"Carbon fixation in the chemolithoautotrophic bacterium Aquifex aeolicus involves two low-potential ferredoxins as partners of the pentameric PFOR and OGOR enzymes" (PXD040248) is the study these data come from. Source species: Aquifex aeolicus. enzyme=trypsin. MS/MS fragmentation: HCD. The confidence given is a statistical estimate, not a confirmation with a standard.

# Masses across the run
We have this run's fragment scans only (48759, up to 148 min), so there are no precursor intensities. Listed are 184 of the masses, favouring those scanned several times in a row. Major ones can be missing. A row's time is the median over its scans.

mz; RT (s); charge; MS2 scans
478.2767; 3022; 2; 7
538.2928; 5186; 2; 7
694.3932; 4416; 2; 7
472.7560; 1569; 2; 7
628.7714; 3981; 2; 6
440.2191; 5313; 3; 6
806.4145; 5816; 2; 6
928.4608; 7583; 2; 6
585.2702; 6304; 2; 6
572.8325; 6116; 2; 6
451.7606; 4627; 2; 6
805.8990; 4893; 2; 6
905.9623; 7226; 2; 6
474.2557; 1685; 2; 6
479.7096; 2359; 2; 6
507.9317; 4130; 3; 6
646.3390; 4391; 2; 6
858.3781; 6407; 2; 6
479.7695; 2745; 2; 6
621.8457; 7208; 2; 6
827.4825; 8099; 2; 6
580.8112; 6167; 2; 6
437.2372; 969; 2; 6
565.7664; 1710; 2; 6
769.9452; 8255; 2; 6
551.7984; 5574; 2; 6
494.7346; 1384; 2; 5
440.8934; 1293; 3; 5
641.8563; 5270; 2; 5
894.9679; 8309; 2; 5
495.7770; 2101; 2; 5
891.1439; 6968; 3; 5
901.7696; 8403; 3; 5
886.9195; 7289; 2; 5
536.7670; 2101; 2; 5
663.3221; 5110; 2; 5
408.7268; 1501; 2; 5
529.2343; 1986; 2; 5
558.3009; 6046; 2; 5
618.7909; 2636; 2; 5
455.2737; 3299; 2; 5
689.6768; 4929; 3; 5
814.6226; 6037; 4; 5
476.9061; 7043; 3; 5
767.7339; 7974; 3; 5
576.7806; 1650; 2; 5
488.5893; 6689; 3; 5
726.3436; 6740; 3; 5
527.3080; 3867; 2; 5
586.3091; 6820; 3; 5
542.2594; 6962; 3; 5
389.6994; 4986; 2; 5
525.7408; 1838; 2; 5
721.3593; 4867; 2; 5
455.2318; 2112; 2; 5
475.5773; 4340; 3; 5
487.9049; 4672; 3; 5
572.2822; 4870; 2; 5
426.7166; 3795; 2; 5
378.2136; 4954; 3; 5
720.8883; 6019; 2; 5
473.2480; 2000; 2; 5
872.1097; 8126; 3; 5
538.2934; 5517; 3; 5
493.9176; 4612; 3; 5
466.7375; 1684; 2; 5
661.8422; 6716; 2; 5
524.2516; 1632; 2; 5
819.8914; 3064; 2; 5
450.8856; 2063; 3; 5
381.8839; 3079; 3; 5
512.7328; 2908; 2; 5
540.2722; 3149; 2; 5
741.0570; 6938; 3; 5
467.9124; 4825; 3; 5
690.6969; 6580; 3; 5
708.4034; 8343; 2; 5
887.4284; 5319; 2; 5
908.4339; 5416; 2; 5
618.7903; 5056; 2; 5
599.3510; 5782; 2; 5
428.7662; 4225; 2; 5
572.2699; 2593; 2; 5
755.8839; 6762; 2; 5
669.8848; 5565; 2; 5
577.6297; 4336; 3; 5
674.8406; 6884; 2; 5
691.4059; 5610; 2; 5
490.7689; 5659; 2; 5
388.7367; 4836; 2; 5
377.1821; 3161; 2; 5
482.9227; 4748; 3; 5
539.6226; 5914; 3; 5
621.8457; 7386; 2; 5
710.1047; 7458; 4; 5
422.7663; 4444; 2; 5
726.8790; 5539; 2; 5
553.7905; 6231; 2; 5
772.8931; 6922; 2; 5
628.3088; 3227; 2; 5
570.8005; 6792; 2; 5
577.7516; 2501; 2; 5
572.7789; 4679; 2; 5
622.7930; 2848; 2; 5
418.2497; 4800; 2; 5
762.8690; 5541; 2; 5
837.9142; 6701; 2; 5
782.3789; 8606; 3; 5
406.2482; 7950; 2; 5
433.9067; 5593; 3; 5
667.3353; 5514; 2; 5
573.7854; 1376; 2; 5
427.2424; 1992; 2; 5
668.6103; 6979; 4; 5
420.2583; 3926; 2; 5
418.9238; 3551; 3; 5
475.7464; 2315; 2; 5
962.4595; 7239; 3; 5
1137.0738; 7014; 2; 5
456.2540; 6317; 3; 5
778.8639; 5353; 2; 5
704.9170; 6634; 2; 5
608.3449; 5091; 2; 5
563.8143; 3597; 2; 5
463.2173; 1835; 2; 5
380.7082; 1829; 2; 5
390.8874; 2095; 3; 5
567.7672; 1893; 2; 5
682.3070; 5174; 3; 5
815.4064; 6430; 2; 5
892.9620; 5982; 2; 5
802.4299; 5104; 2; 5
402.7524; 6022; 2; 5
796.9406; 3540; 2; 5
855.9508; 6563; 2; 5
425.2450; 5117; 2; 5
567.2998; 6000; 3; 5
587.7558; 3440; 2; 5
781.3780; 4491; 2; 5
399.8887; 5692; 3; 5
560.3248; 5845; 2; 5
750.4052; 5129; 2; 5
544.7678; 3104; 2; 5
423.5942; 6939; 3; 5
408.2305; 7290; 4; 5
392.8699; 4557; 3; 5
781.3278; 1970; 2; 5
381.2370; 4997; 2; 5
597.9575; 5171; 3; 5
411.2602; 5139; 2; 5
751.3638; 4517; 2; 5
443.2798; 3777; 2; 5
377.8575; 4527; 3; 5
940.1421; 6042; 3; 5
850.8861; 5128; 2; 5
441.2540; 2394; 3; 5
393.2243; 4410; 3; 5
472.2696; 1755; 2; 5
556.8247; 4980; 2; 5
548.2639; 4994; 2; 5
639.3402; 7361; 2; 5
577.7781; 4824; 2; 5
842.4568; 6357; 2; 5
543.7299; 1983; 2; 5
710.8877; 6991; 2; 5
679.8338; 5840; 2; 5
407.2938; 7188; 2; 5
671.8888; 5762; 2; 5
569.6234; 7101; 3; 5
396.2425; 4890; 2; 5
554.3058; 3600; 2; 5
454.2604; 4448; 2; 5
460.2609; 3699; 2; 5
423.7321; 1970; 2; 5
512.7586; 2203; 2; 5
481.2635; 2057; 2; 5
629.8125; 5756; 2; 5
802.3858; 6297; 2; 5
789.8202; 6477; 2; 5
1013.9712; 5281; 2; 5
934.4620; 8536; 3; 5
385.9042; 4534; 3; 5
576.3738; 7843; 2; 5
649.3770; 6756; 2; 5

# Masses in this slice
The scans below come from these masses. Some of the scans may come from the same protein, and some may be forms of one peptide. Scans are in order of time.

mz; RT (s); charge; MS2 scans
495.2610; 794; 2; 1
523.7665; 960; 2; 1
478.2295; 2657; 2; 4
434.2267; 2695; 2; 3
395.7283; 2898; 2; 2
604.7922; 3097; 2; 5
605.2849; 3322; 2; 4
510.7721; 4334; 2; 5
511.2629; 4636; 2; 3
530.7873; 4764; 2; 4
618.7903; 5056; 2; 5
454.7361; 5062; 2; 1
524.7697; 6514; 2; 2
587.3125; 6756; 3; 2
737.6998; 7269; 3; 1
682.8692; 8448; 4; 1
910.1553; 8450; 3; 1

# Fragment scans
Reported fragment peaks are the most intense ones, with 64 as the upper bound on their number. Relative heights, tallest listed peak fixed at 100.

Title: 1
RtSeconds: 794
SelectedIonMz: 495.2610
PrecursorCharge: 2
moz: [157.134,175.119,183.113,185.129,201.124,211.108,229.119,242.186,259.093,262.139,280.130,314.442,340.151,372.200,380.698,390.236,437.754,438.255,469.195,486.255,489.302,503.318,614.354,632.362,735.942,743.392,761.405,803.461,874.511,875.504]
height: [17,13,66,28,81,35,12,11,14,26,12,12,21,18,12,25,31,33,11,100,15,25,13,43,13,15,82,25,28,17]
Proposed sequence: EVEELKDK - 99%
Ions assigned: 262.139 is y2, 390.236 is y3, 503.318 is y4, 632.362 is y5, 761.405 is y6, 229.119 is b2, 614.354 is y5-H2O, 743.392 is y6-H2O, 372.200 is y6-H2O++, 211.108 is b2-H2O, 340.151 is b3-H2O, 469.195 is b4-H2O, 201.124 is a2, 486.255 is p-H2O++, 242.186 is internal LK, 259.093 is internal EE

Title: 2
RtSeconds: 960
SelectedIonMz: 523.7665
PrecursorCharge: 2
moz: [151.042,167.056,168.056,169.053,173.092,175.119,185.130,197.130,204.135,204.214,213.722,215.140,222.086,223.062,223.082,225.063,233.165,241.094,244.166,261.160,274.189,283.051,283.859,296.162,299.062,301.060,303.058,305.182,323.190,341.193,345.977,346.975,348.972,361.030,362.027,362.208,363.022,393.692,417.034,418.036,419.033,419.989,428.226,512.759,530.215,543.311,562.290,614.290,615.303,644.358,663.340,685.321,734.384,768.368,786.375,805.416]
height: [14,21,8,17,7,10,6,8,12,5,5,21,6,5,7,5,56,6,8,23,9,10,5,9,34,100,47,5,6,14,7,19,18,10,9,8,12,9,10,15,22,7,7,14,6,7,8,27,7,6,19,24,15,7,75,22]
Proposed sequence: FLTAGESHGK - 99%
Ions assigned: 204.135 is y2, 341.193 is y3, 428.226 is y4, 614.290 is y6, 685.321 is y7, 786.375 is y8, 393.692 is y8++, 261.160 is b2, 362.208 is b3, 768.368 is y8-H2O, 233.165 is a2

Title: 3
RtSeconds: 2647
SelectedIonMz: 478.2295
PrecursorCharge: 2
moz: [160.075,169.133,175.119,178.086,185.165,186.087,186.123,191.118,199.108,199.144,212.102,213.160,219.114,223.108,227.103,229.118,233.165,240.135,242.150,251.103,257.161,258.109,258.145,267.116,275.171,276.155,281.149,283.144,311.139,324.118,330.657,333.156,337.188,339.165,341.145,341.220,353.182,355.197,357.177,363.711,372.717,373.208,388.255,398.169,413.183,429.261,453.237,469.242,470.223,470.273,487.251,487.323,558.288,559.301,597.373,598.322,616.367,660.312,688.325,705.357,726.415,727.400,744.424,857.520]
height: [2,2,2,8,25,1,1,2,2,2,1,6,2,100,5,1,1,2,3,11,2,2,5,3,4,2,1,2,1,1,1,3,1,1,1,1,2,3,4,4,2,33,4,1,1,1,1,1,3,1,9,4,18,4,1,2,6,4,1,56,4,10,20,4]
Proposed sequence: SYFANPEK - 99%
Ions assigned: 276.155 is y2, 373.208 is y3, 487.251 is y4, 558.288 is y5, 705.357 is y6, 353.182 is y6++, 251.103 is b2, 398.169 is b3, 258.145 is y2-H2O, 355.197 is y3-H2O, 469.242 is y4-H2O, 470.223 is y4-NH3, 688.325 is y6-NH3, 223.108 is a2, 186.087 is internal AN, 191.118 is internal FA-CO, 199.108 is internal PE-CO, 212.102 is internal NP, 219.114 is internal FA, 227.103 is internal PE, 283.144 is internal YF-CO, 311.139 is internal YF, 333.156 is internal FAN, 341.145 is internal NPE
Probably mixed in: VIQEVIQK (2+), giving 213.160 is b2, 275.171 is y2, 341.220 is b3, 388.255 is y3, 487.323 is y4, 616.367 is y5, 744.424 is y6

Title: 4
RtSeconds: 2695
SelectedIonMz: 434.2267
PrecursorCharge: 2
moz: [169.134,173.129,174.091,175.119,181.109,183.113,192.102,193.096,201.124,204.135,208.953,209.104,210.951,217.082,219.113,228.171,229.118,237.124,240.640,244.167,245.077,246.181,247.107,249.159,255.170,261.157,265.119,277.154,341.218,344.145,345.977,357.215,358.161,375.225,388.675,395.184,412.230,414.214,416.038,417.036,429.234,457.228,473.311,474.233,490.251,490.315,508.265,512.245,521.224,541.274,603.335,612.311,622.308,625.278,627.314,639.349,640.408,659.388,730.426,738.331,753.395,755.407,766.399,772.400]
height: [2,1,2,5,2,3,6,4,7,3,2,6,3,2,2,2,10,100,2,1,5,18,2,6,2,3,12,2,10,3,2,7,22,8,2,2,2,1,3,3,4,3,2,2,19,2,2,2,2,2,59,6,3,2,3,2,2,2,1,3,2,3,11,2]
Proposed sequence: TYIDEVK - 99%
Ions assigned: 246.181 is y2, 375.225 is y3, 490.251 is y4, 603.335 is y5, 766.399 is y6, 265.119 is b2, 228.171 is y2-H2O, 357.215 is y3-H2O, 247.107 is b2-H2O, 237.124 is a2, 201.124 is internal ID-CO, 217.082 is internal DE-CO, 229.118 is internal ID, 245.077 is internal DE, 249.159 is internal YI-CO, 277.154 is internal YI, 344.145 is internal DEV, 358.161 is internal IDE, 457.228 is internal IDEV, 521.224 is internal YIDE

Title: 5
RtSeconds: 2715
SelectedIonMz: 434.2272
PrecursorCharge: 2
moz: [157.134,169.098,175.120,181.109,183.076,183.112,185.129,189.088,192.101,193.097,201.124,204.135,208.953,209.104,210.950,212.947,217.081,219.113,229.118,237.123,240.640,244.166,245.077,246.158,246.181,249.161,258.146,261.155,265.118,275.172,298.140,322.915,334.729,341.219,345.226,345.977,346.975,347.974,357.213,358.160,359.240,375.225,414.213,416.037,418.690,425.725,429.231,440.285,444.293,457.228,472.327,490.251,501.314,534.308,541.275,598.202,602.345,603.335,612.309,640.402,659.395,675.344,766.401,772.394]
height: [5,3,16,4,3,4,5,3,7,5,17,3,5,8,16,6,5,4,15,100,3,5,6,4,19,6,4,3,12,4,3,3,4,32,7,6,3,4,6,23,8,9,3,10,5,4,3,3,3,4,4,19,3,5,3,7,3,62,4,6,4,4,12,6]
Same precursor as scan 4 and at about the same time. The peaks in common include scan 4's b2, y2, y3, y4, y5 and y6.
Proposed sequence: TYIDEVK - 99%
Ions assigned: 246.181 is y2, 375.225 is y3, 490.251 is y4, 603.335 is y5, 766.401 is y6, 265.118 is b2, 357.213 is y3-H2O, 237.123 is a2, 201.124 is internal ID-CO, 217.081 is internal DE-CO, 229.118 is internal ID, 245.077 is internal DE, 358.160 is internal IDE, 457.228 is internal IDEV

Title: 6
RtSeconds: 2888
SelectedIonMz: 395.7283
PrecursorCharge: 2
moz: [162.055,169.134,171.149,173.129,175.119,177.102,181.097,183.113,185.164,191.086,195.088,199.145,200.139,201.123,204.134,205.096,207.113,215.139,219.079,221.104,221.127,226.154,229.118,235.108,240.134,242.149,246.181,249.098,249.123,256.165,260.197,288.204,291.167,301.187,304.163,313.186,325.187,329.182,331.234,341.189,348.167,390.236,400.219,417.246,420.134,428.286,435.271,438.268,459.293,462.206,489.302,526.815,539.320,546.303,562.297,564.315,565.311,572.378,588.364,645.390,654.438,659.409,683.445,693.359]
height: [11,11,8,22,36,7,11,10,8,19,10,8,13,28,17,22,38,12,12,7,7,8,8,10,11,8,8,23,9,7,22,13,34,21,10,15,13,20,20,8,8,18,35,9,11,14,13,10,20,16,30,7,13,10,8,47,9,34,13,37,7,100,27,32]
Proposed sequence: MSIQAIK - 98%
Ions assigned: 260.197 is y2, 331.234 is y3, 459.293 is y4, 572.378 is y5, 659.409 is y6, 219.079 is b2, 191.086 is a2, 313.186 is internal IQA, 329.182 is internal SIQ, 400.219 is internal SIQA

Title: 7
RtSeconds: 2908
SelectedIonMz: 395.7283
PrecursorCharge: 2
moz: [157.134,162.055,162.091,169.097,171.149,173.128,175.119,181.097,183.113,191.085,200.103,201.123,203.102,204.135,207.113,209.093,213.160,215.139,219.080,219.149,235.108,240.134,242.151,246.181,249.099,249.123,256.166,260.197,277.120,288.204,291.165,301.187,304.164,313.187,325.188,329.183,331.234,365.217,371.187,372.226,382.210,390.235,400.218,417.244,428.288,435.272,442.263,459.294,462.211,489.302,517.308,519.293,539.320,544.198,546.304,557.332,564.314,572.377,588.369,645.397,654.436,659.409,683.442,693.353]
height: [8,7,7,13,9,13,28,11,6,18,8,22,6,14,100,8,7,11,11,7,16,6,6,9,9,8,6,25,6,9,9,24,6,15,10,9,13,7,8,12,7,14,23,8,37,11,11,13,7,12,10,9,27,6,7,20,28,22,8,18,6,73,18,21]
The same precursor as scan 6 and at about the same time. The peaks in common include scan 6's b2, y2, y3, y4, y5 and y6.
Proposed sequence: MSIQAIK - 98%
Ions assigned: 260.197 is y2, 331.234 is y3, 459.294 is y4, 572.377 is y5, 659.409 is y6, 219.080 is b2, 442.263 is y4-NH3, 191.085 is a2, 313.187 is internal IQA, 329.183 is internal SIQ, 400.218 is internal SIQA

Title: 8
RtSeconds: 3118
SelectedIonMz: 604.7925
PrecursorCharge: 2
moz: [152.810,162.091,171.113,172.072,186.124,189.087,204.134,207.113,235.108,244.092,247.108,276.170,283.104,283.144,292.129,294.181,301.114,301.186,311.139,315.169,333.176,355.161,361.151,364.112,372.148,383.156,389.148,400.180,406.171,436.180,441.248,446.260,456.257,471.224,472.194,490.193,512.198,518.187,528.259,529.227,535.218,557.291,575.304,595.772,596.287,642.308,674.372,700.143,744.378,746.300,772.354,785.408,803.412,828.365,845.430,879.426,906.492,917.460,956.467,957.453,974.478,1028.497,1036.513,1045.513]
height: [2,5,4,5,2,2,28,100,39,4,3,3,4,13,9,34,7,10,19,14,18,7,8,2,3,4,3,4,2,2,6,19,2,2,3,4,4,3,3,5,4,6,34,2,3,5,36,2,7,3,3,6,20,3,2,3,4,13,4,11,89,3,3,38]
Proposed sequence: YAGNEVEIEGK - 99%
Ions assigned: 204.134 is y2, 333.176 is y3, 446.260 is y4, 575.304 is y5, 674.372 is y6, 803.412 is y7, 917.460 is y8, 974.478 is y9, 1045.513 is y10, 235.108 is b2, 292.129 is b3, 406.171 is b4, 535.218 is b5, 186.124 is y2-H2O, 315.169 is y3-H2O, 557.291 is y5-H2O, 785.408 is y7-H2O, 956.467 is y9-H2O, 957.453 is y9-NH3, 1028.497 is y10-NH3, 389.148 is b4-NH3, 518.187 is b5-NH3, 746.300 is b7-NH3, 207.113 is a2, 172.072 is internal GN, 244.092 is internal NE, 283.104 is internal GNE-H2O, 301.114 is internal GNE, 372.148 is internal AGNE, 400.180 is internal GNEV

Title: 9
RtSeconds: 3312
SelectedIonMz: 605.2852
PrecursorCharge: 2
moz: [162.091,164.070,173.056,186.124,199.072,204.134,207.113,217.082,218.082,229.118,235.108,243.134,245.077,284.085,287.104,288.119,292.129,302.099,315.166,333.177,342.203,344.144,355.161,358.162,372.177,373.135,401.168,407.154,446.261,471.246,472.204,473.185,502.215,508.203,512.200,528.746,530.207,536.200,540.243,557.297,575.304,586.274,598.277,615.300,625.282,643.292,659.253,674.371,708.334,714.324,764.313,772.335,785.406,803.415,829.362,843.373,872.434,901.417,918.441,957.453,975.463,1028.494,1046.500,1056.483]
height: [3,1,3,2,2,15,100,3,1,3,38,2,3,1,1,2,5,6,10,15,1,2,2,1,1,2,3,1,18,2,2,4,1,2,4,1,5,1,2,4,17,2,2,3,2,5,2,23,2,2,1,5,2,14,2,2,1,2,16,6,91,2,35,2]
Against scan 8, this peptide measures about 0.99 Da heavier. Shared peaks include that scan's b2, b3, y2, y3, y4, y5, y6 and y7. Shifted by that mass: that scan's b4 to 407.154, b5 to 536.200, y8 to 918.441, y9 to 975.463, y10 to 1046.500.
Proposed sequence: YAGN(+0.98)EVEIEGK - 99%
Ions assigned: 204.134 is y2, 333.177 is y3, 446.261 is y4, 575.304 is y5, 674.371 is y6, 803.415 is y7, 918.441 is y8, 975.463 is y9, 1046.500 is y10, 235.108 is b2, 292.129 is b3, 407.154 is b4, 536.200 is b5, 764.313 is b7, 186.124 is y2-H2O, 315.166 is y3-H2O, 557.297 is y5-H2O, 785.406 is y7-H2O, 901.417 is y8-NH3, 957.453 is y9-H2O, 1028.494 is y10-H2O, 207.113 is a2, 508.203 is a5, 173.056 is internal GN(+0.98), 217.082 is internal N(+0.98)E-CO, 229.118 is internal EV, 243.134 is internal EI, 245.077 is internal N(+0.98)E, 284.085 is internal GN(+0.98)E-H2O, 302.099 is internal GN(+0.98)E, 342.203 is internal VEI, 344.144 is internal N(+0.98)EV, 358.162 is internal EVE, 372.177 is internal EIE, 373.135 is internal AGN(+0.98)E, 401.168 is internal GN(+0.98)EV, 471.246 is internal EVEI, 473.185 is internal N(+0.98)EVE

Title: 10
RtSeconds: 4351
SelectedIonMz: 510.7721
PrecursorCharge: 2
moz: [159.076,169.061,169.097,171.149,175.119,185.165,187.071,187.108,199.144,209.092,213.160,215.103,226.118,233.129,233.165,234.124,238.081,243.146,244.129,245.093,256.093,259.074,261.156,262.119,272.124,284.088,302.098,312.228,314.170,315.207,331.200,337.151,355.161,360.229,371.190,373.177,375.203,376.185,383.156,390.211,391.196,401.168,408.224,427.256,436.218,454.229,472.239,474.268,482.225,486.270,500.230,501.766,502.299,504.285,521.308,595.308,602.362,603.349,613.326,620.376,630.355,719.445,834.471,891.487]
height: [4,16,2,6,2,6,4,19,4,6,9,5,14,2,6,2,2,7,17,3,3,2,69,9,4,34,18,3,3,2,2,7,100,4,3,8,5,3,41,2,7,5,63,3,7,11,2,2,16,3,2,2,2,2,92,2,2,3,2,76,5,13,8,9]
Proposed sequence: EGDVVLFNK - 99%
Ions assigned: 261.156 is y2, 408.224 is y3, 521.308 is y4, 620.376 is y5, 719.445 is y6, 360.229 is y6++, 834.471 is y7, 891.487 is y8, 187.071 is b2, 302.098 is b3, 401.168 is b4, 500.230 is b5, 613.326 is b6, 243.146 is y2-H2O, 244.129 is y2-NH3, 390.211 is y3-H2O, 391.196 is y3-NH3, 504.285 is y4-NH3, 603.349 is y5-NH3, 169.061 is b2-H2O, 284.088 is b3-H2O, 383.156 is b4-H2O, 482.225 is b5-H2O, 595.308 is b6-H2O, 159.076 is a2, 472.239 is a5, 501.766 is p-H2O++, 171.149 is internal VV-CO, 185.165 is internal VL-CO, 187.108 is internal DV-CO, 199.144 is internal VV, 213.160 is internal VL, 215.103 is internal DV, 234.124 is internal FN-CO, 262.119 is internal FN, 272.124 is internal GDV, 312.228 is internal VVL, 314.170 is internal DVV, 371.190 is internal GDVV, 375.203 is internal LFN, 427.256 is internal DVVL, 474.268 is internal VLFN

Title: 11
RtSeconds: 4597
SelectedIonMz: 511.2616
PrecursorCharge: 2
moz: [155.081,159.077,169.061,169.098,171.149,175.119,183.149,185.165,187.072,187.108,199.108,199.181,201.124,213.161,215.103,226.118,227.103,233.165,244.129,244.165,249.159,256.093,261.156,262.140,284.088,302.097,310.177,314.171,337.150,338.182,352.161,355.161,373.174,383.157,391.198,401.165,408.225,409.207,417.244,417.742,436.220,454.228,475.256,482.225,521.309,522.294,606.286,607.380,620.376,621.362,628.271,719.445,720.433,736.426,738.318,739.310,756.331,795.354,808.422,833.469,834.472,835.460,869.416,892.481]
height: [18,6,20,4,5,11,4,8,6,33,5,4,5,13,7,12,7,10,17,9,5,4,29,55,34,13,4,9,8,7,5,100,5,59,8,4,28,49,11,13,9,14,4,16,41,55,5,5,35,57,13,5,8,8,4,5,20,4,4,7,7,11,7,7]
Against scan 10, this peptide measures about 0.98 Da heavier. The peaks in common include scan 10's b2, b3 and b4. Shifted by that mass: that scan's y2 to 262.140, y3 to 409.207, y4 to 522.294, y5 to 621.362, y6 to 720.433.
Proposed sequence: EGDVVLFN(+0.98)K - 85%
Ions assigned: 262.140 is y2, 409.207 is y3, 522.294 is y4, 621.362 is y5, 720.433 is y6, 835.460 is y7, 892.481 is y8, 187.072 is b2, 302.097 is b3, 401.165 is b4, 244.129 is y2-H2O, 391.198 is y3-H2O, 169.061 is b2-H2O, 284.088 is b3-H2O, 383.157 is b4-H2O, 482.225 is b5-H2O, 159.077 is a2, 373.174 is a4, 314.171 is internal DVV, 475.256 is internal VLFN(+0.98)

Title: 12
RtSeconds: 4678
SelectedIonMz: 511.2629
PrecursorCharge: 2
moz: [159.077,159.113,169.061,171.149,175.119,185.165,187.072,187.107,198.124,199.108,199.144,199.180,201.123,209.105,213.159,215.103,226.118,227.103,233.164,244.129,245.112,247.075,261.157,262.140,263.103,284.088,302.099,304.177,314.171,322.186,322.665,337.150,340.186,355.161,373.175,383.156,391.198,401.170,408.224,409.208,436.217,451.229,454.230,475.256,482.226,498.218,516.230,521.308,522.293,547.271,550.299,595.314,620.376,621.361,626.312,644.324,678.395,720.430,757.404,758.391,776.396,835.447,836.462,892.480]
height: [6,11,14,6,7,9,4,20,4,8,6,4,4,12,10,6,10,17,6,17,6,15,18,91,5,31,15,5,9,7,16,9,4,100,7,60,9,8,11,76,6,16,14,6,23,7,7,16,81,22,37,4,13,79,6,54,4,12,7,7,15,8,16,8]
Same precursor as scan 11. The peaks in common include that scan's b3, b4, y2, y3, y4, y5, y6 and y8.
Proposed sequence: EGDVVLFN(+0.98)K - 98%
Ions assigned: 262.140 is y2, 409.208 is y3, 522.293 is y4, 621.361 is y5, 720.430 is y6, 892.480 is y8, 187.072 is b2, 302.099 is b3, 401.170 is b4, 244.129 is y2-H2O, 245.112 is y2-NH3, 391.198 is y3-H2O, 169.061 is b2-H2O, 284.088 is b3-H2O, 383.156 is b4-H2O, 482.226 is b5-H2O, 595.314 is b6-H2O, 159.077 is a2, 373.175 is a4, 171.149 is internal VV-CO, 185.165 is internal VL-CO, 187.107 is internal DV-CO, 199.144 is internal VV, 213.159 is internal VL, 215.103 is internal DV, 263.103 is internal FN(+0.98), 314.171 is internal DVV, 475.256 is internal VLFN(+0.98)

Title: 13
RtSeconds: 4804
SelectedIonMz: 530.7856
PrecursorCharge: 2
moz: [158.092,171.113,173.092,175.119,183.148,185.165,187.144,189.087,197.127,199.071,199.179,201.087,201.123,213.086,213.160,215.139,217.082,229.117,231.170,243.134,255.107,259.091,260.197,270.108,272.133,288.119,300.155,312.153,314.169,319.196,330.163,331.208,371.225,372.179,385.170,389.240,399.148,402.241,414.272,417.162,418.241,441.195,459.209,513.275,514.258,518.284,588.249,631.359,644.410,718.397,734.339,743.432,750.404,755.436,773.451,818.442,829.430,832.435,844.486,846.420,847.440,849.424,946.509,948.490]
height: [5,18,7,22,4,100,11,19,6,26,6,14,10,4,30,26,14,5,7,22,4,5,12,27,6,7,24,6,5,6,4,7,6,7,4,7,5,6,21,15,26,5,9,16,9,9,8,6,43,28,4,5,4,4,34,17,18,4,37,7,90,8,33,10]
Proposed sequence: DTAEILSGVR - 99%
Ions assigned: 175.119 is y1, 331.208 is y3, 418.241 is y4, 644.410 is y6, 773.451 is y7, 844.486 is y8, 217.082 is b2, 288.119 is b3, 417.162 is b4, 158.092 is y1-NH3, 755.436 is y7-H2O, 199.071 is b2-H2O, 270.108 is b3-H2O, 399.148 is b4-H2O, 189.087 is a2, 314.169 is internal AEI
Probably mixed in: IVESLEELK (2+), giving 213.160 is b2, 260.197 is y2, 389.240 is y3, 518.284 is y4, 718.397 is y6, 847.440 is y7, 946.509 is y8

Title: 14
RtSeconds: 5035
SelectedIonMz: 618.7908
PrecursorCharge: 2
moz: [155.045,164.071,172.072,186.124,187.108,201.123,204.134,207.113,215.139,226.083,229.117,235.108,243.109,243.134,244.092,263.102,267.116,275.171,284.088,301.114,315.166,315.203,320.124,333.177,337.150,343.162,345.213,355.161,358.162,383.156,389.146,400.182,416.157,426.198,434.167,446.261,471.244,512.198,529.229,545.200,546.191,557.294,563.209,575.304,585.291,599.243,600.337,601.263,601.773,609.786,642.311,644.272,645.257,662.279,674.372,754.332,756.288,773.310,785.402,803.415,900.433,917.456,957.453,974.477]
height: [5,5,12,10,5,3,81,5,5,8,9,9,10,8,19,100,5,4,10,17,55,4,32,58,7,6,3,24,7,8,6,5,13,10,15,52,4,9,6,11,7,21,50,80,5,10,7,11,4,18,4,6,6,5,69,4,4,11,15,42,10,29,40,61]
Against scan 8, this peptide measures about 28.00 Da heavier. Shared peaks include that scan's y2, y3, y4, y5, y6, y7, y8 and y9. Shifted by that mass: that scan's b2 to 263.102, b3 to 320.124, b4 to 434.167, b5 to 563.209.
Proposed sequence: (+27.99)-YAGNEVEIEGK - 85%
Ions assigned: 204.134 is y2, 333.177 is y3, 446.261 is y4, 575.304 is y5, 674.372 is y6, 803.415 is y7, 917.456 is y8, 974.477 is y9, 263.102 is b2, 320.124 is b3, 434.167 is b4, 563.209 is b5, 662.279 is b6, 186.124 is y2-H2O, 187.108 is y2-NH3, 315.166 is y3-H2O, 557.294 is y5-H2O, 785.402 is y7-H2O, 900.433 is y8-NH3, 957.453 is y9-NH3, 416.157 is b4-H2O, 545.200 is b5-H2O, 644.272 is b6-H2O, 645.257 is b6-NH3, 773.310 is b7-H2O, 164.071 is a1, 235.108 is a2, 609.786 is p-H2O++, 172.072 is internal GN, 201.123 is internal EV-CO, 215.139 is internal EI-CO, 226.083 is internal NE-H2O, 229.117 is internal EV, 243.109 is internal AGN, 243.134 is internal EI, 244.092 is internal NE, 301.114 is internal GNE, 343.162 is internal NEV, 358.162 is internal EVE, 400.182 is internal GNEV, 471.244 is internal EVEI

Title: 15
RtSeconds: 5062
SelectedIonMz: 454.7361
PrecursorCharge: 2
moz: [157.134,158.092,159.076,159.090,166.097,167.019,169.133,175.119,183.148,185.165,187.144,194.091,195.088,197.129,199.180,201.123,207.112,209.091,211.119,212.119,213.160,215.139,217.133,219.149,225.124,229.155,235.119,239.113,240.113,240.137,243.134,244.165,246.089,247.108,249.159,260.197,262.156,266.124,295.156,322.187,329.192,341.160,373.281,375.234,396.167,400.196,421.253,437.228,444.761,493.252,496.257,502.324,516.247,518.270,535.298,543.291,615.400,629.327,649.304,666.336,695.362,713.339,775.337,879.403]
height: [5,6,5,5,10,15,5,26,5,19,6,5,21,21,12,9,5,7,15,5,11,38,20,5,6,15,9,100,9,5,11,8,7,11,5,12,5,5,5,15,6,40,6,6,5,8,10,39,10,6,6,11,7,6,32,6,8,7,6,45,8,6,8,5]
Proposed sequence: EIMNVFR - 99%
Ions assigned: 175.119 is y1, 322.187 is y2, 421.253 is y3, 535.298 is y4, 666.336 is y5, 243.134 is b2, 158.092 is y1-NH3, 518.270 is y4-NH3, 225.124 is b2-H2O, 215.139 is a2

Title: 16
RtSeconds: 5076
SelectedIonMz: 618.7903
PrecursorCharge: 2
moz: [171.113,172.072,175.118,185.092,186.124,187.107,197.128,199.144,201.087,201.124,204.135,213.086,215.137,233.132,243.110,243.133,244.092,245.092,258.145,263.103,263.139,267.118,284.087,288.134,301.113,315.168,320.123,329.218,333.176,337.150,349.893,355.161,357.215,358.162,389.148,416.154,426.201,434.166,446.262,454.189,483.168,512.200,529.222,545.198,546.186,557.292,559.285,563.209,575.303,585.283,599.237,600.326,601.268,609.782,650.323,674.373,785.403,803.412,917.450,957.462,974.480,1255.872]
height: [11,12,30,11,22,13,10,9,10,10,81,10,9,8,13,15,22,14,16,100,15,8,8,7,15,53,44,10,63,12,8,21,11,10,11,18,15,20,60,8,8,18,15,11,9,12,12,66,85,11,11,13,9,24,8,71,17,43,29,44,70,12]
Same precursor as scan 14. Shared peaks include scan 14's y2, y3, y4, y5, y6, y7, y8 and y9.
Proposed sequence: (+27.99)-YAGNEVEIEGK - 90%
Ions assigned: 204.135 is y2, 333.176 is y3, 446.262 is y4, 575.303 is y5, 674.373 is y6, 803.412 is y7, 917.450 is y8, 974.480 is y9, 263.103 is b2, 320.123 is b3, 434.166 is b4, 563.209 is b5, 186.124 is y2-H2O, 187.107 is y2-NH3, 315.168 is y3-H2O, 557.292 is y5-H2O, 785.403 is y7-H2O, 957.462 is y9-NH3, 245.092 is b2-H2O, 416.154 is b4-H2O, 545.198 is b5-H2O, 546.186 is b5-NH3, 609.782 is p-H2O++, 172.072 is internal GN, 215.137 is internal EI-CO, 243.110 is internal AGN, 243.133 is internal EI, 244.092 is internal NE, 301.113 is internal GNE, 358.162 is internal EVE

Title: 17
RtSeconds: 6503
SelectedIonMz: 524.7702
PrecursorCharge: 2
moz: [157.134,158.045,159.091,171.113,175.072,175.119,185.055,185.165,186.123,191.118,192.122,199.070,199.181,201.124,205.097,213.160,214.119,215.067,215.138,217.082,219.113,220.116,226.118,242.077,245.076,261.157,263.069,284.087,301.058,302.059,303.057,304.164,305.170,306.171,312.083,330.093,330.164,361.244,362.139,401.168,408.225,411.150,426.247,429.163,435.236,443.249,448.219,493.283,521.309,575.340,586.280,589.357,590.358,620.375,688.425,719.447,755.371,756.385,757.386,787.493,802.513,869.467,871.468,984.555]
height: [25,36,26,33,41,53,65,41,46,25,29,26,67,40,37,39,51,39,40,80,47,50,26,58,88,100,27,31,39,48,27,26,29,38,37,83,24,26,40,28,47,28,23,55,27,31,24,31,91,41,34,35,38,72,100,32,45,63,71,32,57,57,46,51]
Against scan 10, this peptide measures about 28.00 Da heavier. The peaks in common include that scan's y2, y3, y4, y5 and y6. Moved by the same mass: that scan's b2 to 215.067, b3 to 330.093, b4 to 429.163.
Proposed sequence: (+27.99)-EGDVVLFNK - 80%
Ions assigned: 261.157 is y2, 408.225 is y3, 521.309 is y4, 620.375 is y5, 719.447 is y6, 158.045 is b1, 215.067 is b2, 330.093 is b3, 429.163 is b4, 312.083 is b3-H2O, 411.150 is b4-H2O, 401.168 is a4

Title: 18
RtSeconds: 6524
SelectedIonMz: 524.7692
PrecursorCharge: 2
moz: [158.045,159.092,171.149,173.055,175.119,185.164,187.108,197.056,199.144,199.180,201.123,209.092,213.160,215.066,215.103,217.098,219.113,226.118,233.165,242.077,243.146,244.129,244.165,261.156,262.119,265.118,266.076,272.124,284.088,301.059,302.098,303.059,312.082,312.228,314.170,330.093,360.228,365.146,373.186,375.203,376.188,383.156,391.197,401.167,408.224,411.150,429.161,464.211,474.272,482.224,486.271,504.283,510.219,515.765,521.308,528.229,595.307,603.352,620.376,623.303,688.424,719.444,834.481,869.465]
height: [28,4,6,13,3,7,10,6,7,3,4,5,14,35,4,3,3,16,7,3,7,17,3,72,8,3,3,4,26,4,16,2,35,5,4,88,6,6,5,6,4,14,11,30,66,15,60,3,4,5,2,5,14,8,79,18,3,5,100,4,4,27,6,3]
Against scan 10, the neutral mass is about 27.99 Da heavier. Recurring here: scan 10's y2, y3, y4, y5, y6 and y6++. Shifted by that mass: scan 10's b2 to 215.066, b3 to 330.093, b4 to 429.161, b5 to 528.229.
Proposed sequence: (+27.99)-EGDVVLFNK - 85%
Ions assigned: 261.156 is y2, 408.224 is y3, 521.308 is y4, 620.376 is y5, 719.444 is y6, 360.228 is y6++, 158.045 is b1, 215.066 is b2, 330.093 is b3, 429.161 is b4, 528.229 is b5, 243.146 is y2-H2O, 244.129 is y2-NH3, 391.197 is y3-NH3, 504.283 is y4-NH3, 603.352 is y5-NH3, 197.056 is b2-H2O, 312.082 is b3-H2O, 411.150 is b4-H2O, 510.219 is b5-H2O, 623.303 is b6-H2O, 302.098 is a3, 401.167 is a4, 515.765 is p-H2O++, 171.149 is internal VV-CO, 173.055 is internal GD, 185.164 is internal VL-CO, 187.108 is internal DV-CO, 199.144 is internal VV, 213.160 is internal VL, 215.103 is internal DV, 262.119 is internal FN, 272.124 is internal GDV, 312.228 is internal VVL, 314.170 is internal DVV, 375.203 is internal LFN, 474.272 is internal VLFN

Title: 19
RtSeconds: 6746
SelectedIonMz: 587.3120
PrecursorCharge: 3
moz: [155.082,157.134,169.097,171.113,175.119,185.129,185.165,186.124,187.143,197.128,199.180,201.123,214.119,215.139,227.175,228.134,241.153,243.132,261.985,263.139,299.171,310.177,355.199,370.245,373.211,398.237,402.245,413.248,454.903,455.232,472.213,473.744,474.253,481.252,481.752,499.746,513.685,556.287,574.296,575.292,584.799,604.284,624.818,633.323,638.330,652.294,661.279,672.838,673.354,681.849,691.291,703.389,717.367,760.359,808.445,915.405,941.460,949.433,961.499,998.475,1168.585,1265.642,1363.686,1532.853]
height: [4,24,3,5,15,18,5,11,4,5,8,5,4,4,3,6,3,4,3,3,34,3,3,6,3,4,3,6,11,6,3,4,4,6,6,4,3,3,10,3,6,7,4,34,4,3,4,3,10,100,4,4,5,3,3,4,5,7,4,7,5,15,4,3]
Proposed sequence: ALNVPPGLGSHIQWDR - 99%
Ions assigned: 175.119 is y1, 604.284 is y4, 717.367 is y5, 941.460 is y7, 998.475 is y8, 499.746 is y8++, 556.287 is y9++, 1168.585 is y10, 584.799 is y10++, 1265.642 is y11, 633.323 is y11++, 681.849 is y12++, 185.129 is b2, 299.171 is b3, 398.237 is b4, 672.838 is y12-H2O++, 157.134 is a2, 370.245 is a4, 155.082 is internal PG, 171.113 is internal GL, 186.124 is internal NV-CO, 197.128 is internal VP, 214.119 is internal NV, 228.134 is internal LN

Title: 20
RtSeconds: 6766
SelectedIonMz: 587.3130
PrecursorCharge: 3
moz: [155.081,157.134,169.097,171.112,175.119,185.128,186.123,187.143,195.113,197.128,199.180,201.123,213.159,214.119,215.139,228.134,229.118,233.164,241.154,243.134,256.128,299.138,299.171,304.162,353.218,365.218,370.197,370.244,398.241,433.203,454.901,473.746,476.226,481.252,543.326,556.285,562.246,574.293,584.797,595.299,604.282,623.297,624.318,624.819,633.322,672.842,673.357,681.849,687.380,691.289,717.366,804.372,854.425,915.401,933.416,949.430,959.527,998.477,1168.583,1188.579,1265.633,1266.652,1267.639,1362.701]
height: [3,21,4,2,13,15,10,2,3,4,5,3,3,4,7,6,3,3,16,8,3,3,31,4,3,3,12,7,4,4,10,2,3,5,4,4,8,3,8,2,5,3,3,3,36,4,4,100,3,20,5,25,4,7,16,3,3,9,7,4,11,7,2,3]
Same precursor as scan 19 and at about the same time. The peaks in common include that scan's y5, y8, y9++, y10, y10++, y11, y11++ and y12++.
Proposed sequence: ALNVPPGLGSHIQWDR - 99%
Ions assigned: 175.119 is y1, 476.226 is y3, 604.282 is y4, 717.366 is y5, 854.425 is y6, 998.477 is y8, 556.285 is y9++, 1168.583 is y10, 584.797 is y10++, 1265.633 is y11, 633.322 is y11++, 1362.701 is y12, 681.849 is y12++, 185.128 is b2, 299.171 is b3, 398.241 is b4, 624.318 is y11-H2O++, 672.842 is y12-H2O++, 157.134 is a2, 370.244 is a4, 155.081 is internal PG, 171.112 is internal GL, 186.123 is internal NV-CO, 195.113 is internal PP, 197.128 is internal VP, 214.119 is internal NV, 228.134 is internal LN, 365.218 is internal PPGL, 624.819 is y11-H2O++ 13C

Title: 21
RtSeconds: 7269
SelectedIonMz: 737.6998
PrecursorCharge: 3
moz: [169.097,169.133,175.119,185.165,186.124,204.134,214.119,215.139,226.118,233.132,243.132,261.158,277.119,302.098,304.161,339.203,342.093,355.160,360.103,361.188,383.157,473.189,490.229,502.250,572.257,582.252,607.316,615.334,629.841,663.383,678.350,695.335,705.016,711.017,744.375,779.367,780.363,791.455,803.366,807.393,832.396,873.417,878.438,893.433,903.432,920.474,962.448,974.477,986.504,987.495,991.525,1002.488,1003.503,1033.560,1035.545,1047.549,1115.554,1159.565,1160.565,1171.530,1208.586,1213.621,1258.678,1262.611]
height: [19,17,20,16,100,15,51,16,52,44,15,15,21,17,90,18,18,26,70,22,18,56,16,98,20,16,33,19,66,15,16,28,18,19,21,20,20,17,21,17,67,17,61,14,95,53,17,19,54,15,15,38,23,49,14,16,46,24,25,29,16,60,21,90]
Proposed sequence: unassigned

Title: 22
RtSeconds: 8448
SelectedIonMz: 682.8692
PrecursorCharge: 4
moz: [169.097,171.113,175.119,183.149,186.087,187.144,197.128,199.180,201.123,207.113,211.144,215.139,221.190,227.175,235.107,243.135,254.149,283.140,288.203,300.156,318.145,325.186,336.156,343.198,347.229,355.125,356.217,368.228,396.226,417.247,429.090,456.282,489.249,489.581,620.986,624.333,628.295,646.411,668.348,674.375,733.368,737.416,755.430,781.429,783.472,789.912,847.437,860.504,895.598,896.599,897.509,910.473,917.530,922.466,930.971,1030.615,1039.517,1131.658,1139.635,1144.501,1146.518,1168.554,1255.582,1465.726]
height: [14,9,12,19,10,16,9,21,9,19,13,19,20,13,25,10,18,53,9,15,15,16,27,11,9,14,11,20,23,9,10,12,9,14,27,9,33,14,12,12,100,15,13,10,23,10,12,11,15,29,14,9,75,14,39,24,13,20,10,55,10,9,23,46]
Proposed sequence: GLTAILEGIPANLPLSEEEINHELR - 99%
Ions assigned: 175.119 is y1, 288.203 is y2, 417.247 is y3, 668.348 is y5, 781.429 is y6, 910.473 is y7, 1039.517 is y8, 1168.554 is y9, 1255.582 is y10, 628.295 is y10++, 1465.726 is y12, 733.368 is y12++, 489.249 is y12+++, 789.912 is y13++, 930.971 is y16++, 620.986 is y16+++, 171.113 is b2, 343.198 is b4, 456.282 is b5, 755.430 is b8, 922.466 is y16-NH3++, 254.149 is b3-H2O, 325.186 is b4-H2O, 737.416 is b8-H2O, 283.140 is internal PAN, 300.156 is internal LEG, 356.217 is internal ILE, 396.226 is internal IPAN, 489.581 is y12+++ 13C

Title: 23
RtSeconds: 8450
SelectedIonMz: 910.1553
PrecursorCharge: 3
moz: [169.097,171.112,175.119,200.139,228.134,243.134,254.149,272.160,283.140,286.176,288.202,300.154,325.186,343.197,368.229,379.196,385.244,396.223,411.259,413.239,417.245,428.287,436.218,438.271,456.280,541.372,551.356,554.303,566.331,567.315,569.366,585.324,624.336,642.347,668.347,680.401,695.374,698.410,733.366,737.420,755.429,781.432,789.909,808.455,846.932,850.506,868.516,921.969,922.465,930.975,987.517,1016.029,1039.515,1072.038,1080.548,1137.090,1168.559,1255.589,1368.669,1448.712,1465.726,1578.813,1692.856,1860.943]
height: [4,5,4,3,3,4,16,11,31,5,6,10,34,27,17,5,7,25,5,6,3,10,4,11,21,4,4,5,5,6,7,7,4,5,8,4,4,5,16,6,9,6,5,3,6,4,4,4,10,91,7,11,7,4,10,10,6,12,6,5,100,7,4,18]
Same neutral mass as scan 22, in a different charge state and at about the same time. Recurring here: that scan's y6, y8, y9, y10, y12, y12++, y13++ and y16++.
Proposed sequence: GLTAILEGIPANLPLSEEEINHELR - 99%
Ions assigned: 175.119 is y1, 288.202 is y2, 417.245 is y3, 554.303 is y4, 668.347 is y5, 781.432 is y6, 1039.515 is y8, 1168.559 is y9, 1255.589 is y10, 1368.669 is y11, 1465.726 is y12, 733.366 is y12++, 1578.813 is y13, 789.909 is y13++, 1692.856 is y14, 846.932 is y14++, 1860.943 is y16, 930.975 is y16++, 987.517 is y17++, 1016.029 is y18++, 1080.548 is y19++, 1137.090 is y20++, 171.112 is b2, 272.160 is b3, 343.197 is b4, 456.280 is b5, 569.366 is b6, 698.410 is b7, 755.429 is b8, 868.516 is b9, 1448.712 is y12-NH3, 921.969 is y16-H2O++, 922.465 is y16-NH3++, 1072.038 is y19-NH3++, 254.149 is b3-H2O, 325.186 is b4-H2O, 438.271 is b5-H2O, 551.356 is b6-H2O, 680.401 is b7-H2O, 737.420 is b8-H2O, 850.506 is b9-H2O, 428.287 is a5, 541.372 is a6, 169.097 is internal PA, 200.139 is internal NL-CO, 228.134 is internal NL, 243.134 is internal LE, 283.140 is internal PAN, 286.176 is internal LTA, 300.154 is internal LEG, 396.223 is internal IPAN, 411.259 is internal LPLS, 413.239 is internal ILEG

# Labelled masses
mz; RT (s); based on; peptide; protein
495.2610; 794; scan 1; EVEELKDK; aroC
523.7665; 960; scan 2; FLTAGESHGK; aroC
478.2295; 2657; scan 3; SYFANPEK; aroC
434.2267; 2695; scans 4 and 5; TYIDEVK; aroC
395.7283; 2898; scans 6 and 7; MSIQAIK; aroC
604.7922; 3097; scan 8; YAGNEVEIEGK; groES
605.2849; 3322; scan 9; YAGN(+0.98)EVEIEGK; groES
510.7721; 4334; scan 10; EGDVVLFNK; groES
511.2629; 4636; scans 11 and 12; EGDVVLFN(+0.98)K; groES
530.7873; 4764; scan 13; DTAEILSGVR; aroC
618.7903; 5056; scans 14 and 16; (+27.99)-YAGNEVEIEGK; groES
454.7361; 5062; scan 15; EIMNVFR; nfo
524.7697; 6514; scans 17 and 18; (+27.99)-EGDVVLFNK; groES
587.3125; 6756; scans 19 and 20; ALNVPPGLGSHIQWDR; aroC
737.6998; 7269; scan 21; unknown; -
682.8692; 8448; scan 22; GLTAILEGIPANLPLSEEEINHELR; aroC
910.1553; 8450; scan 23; GLTAILEGIPANLPLSEEEINHELR; aroC

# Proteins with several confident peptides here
- Scans 1, 2, 3, 4, 5, 6, 7, 13, 19, 20, 22 and 23: 8 peptides of Chorismate synthase (aroC, O66493). These scans cover residues 8-42, 59-68, 171-186, 212-218, 232-247 and 258-264 of its 398 residues.
- Scans 8, 9, 10, 11, 12, 14, 16 and 18: 2 peptides of Co-chaperonin GroES (groES, O67942). These scans cover residues 62-81 of its 122 residues. Scan 17 may belong here too.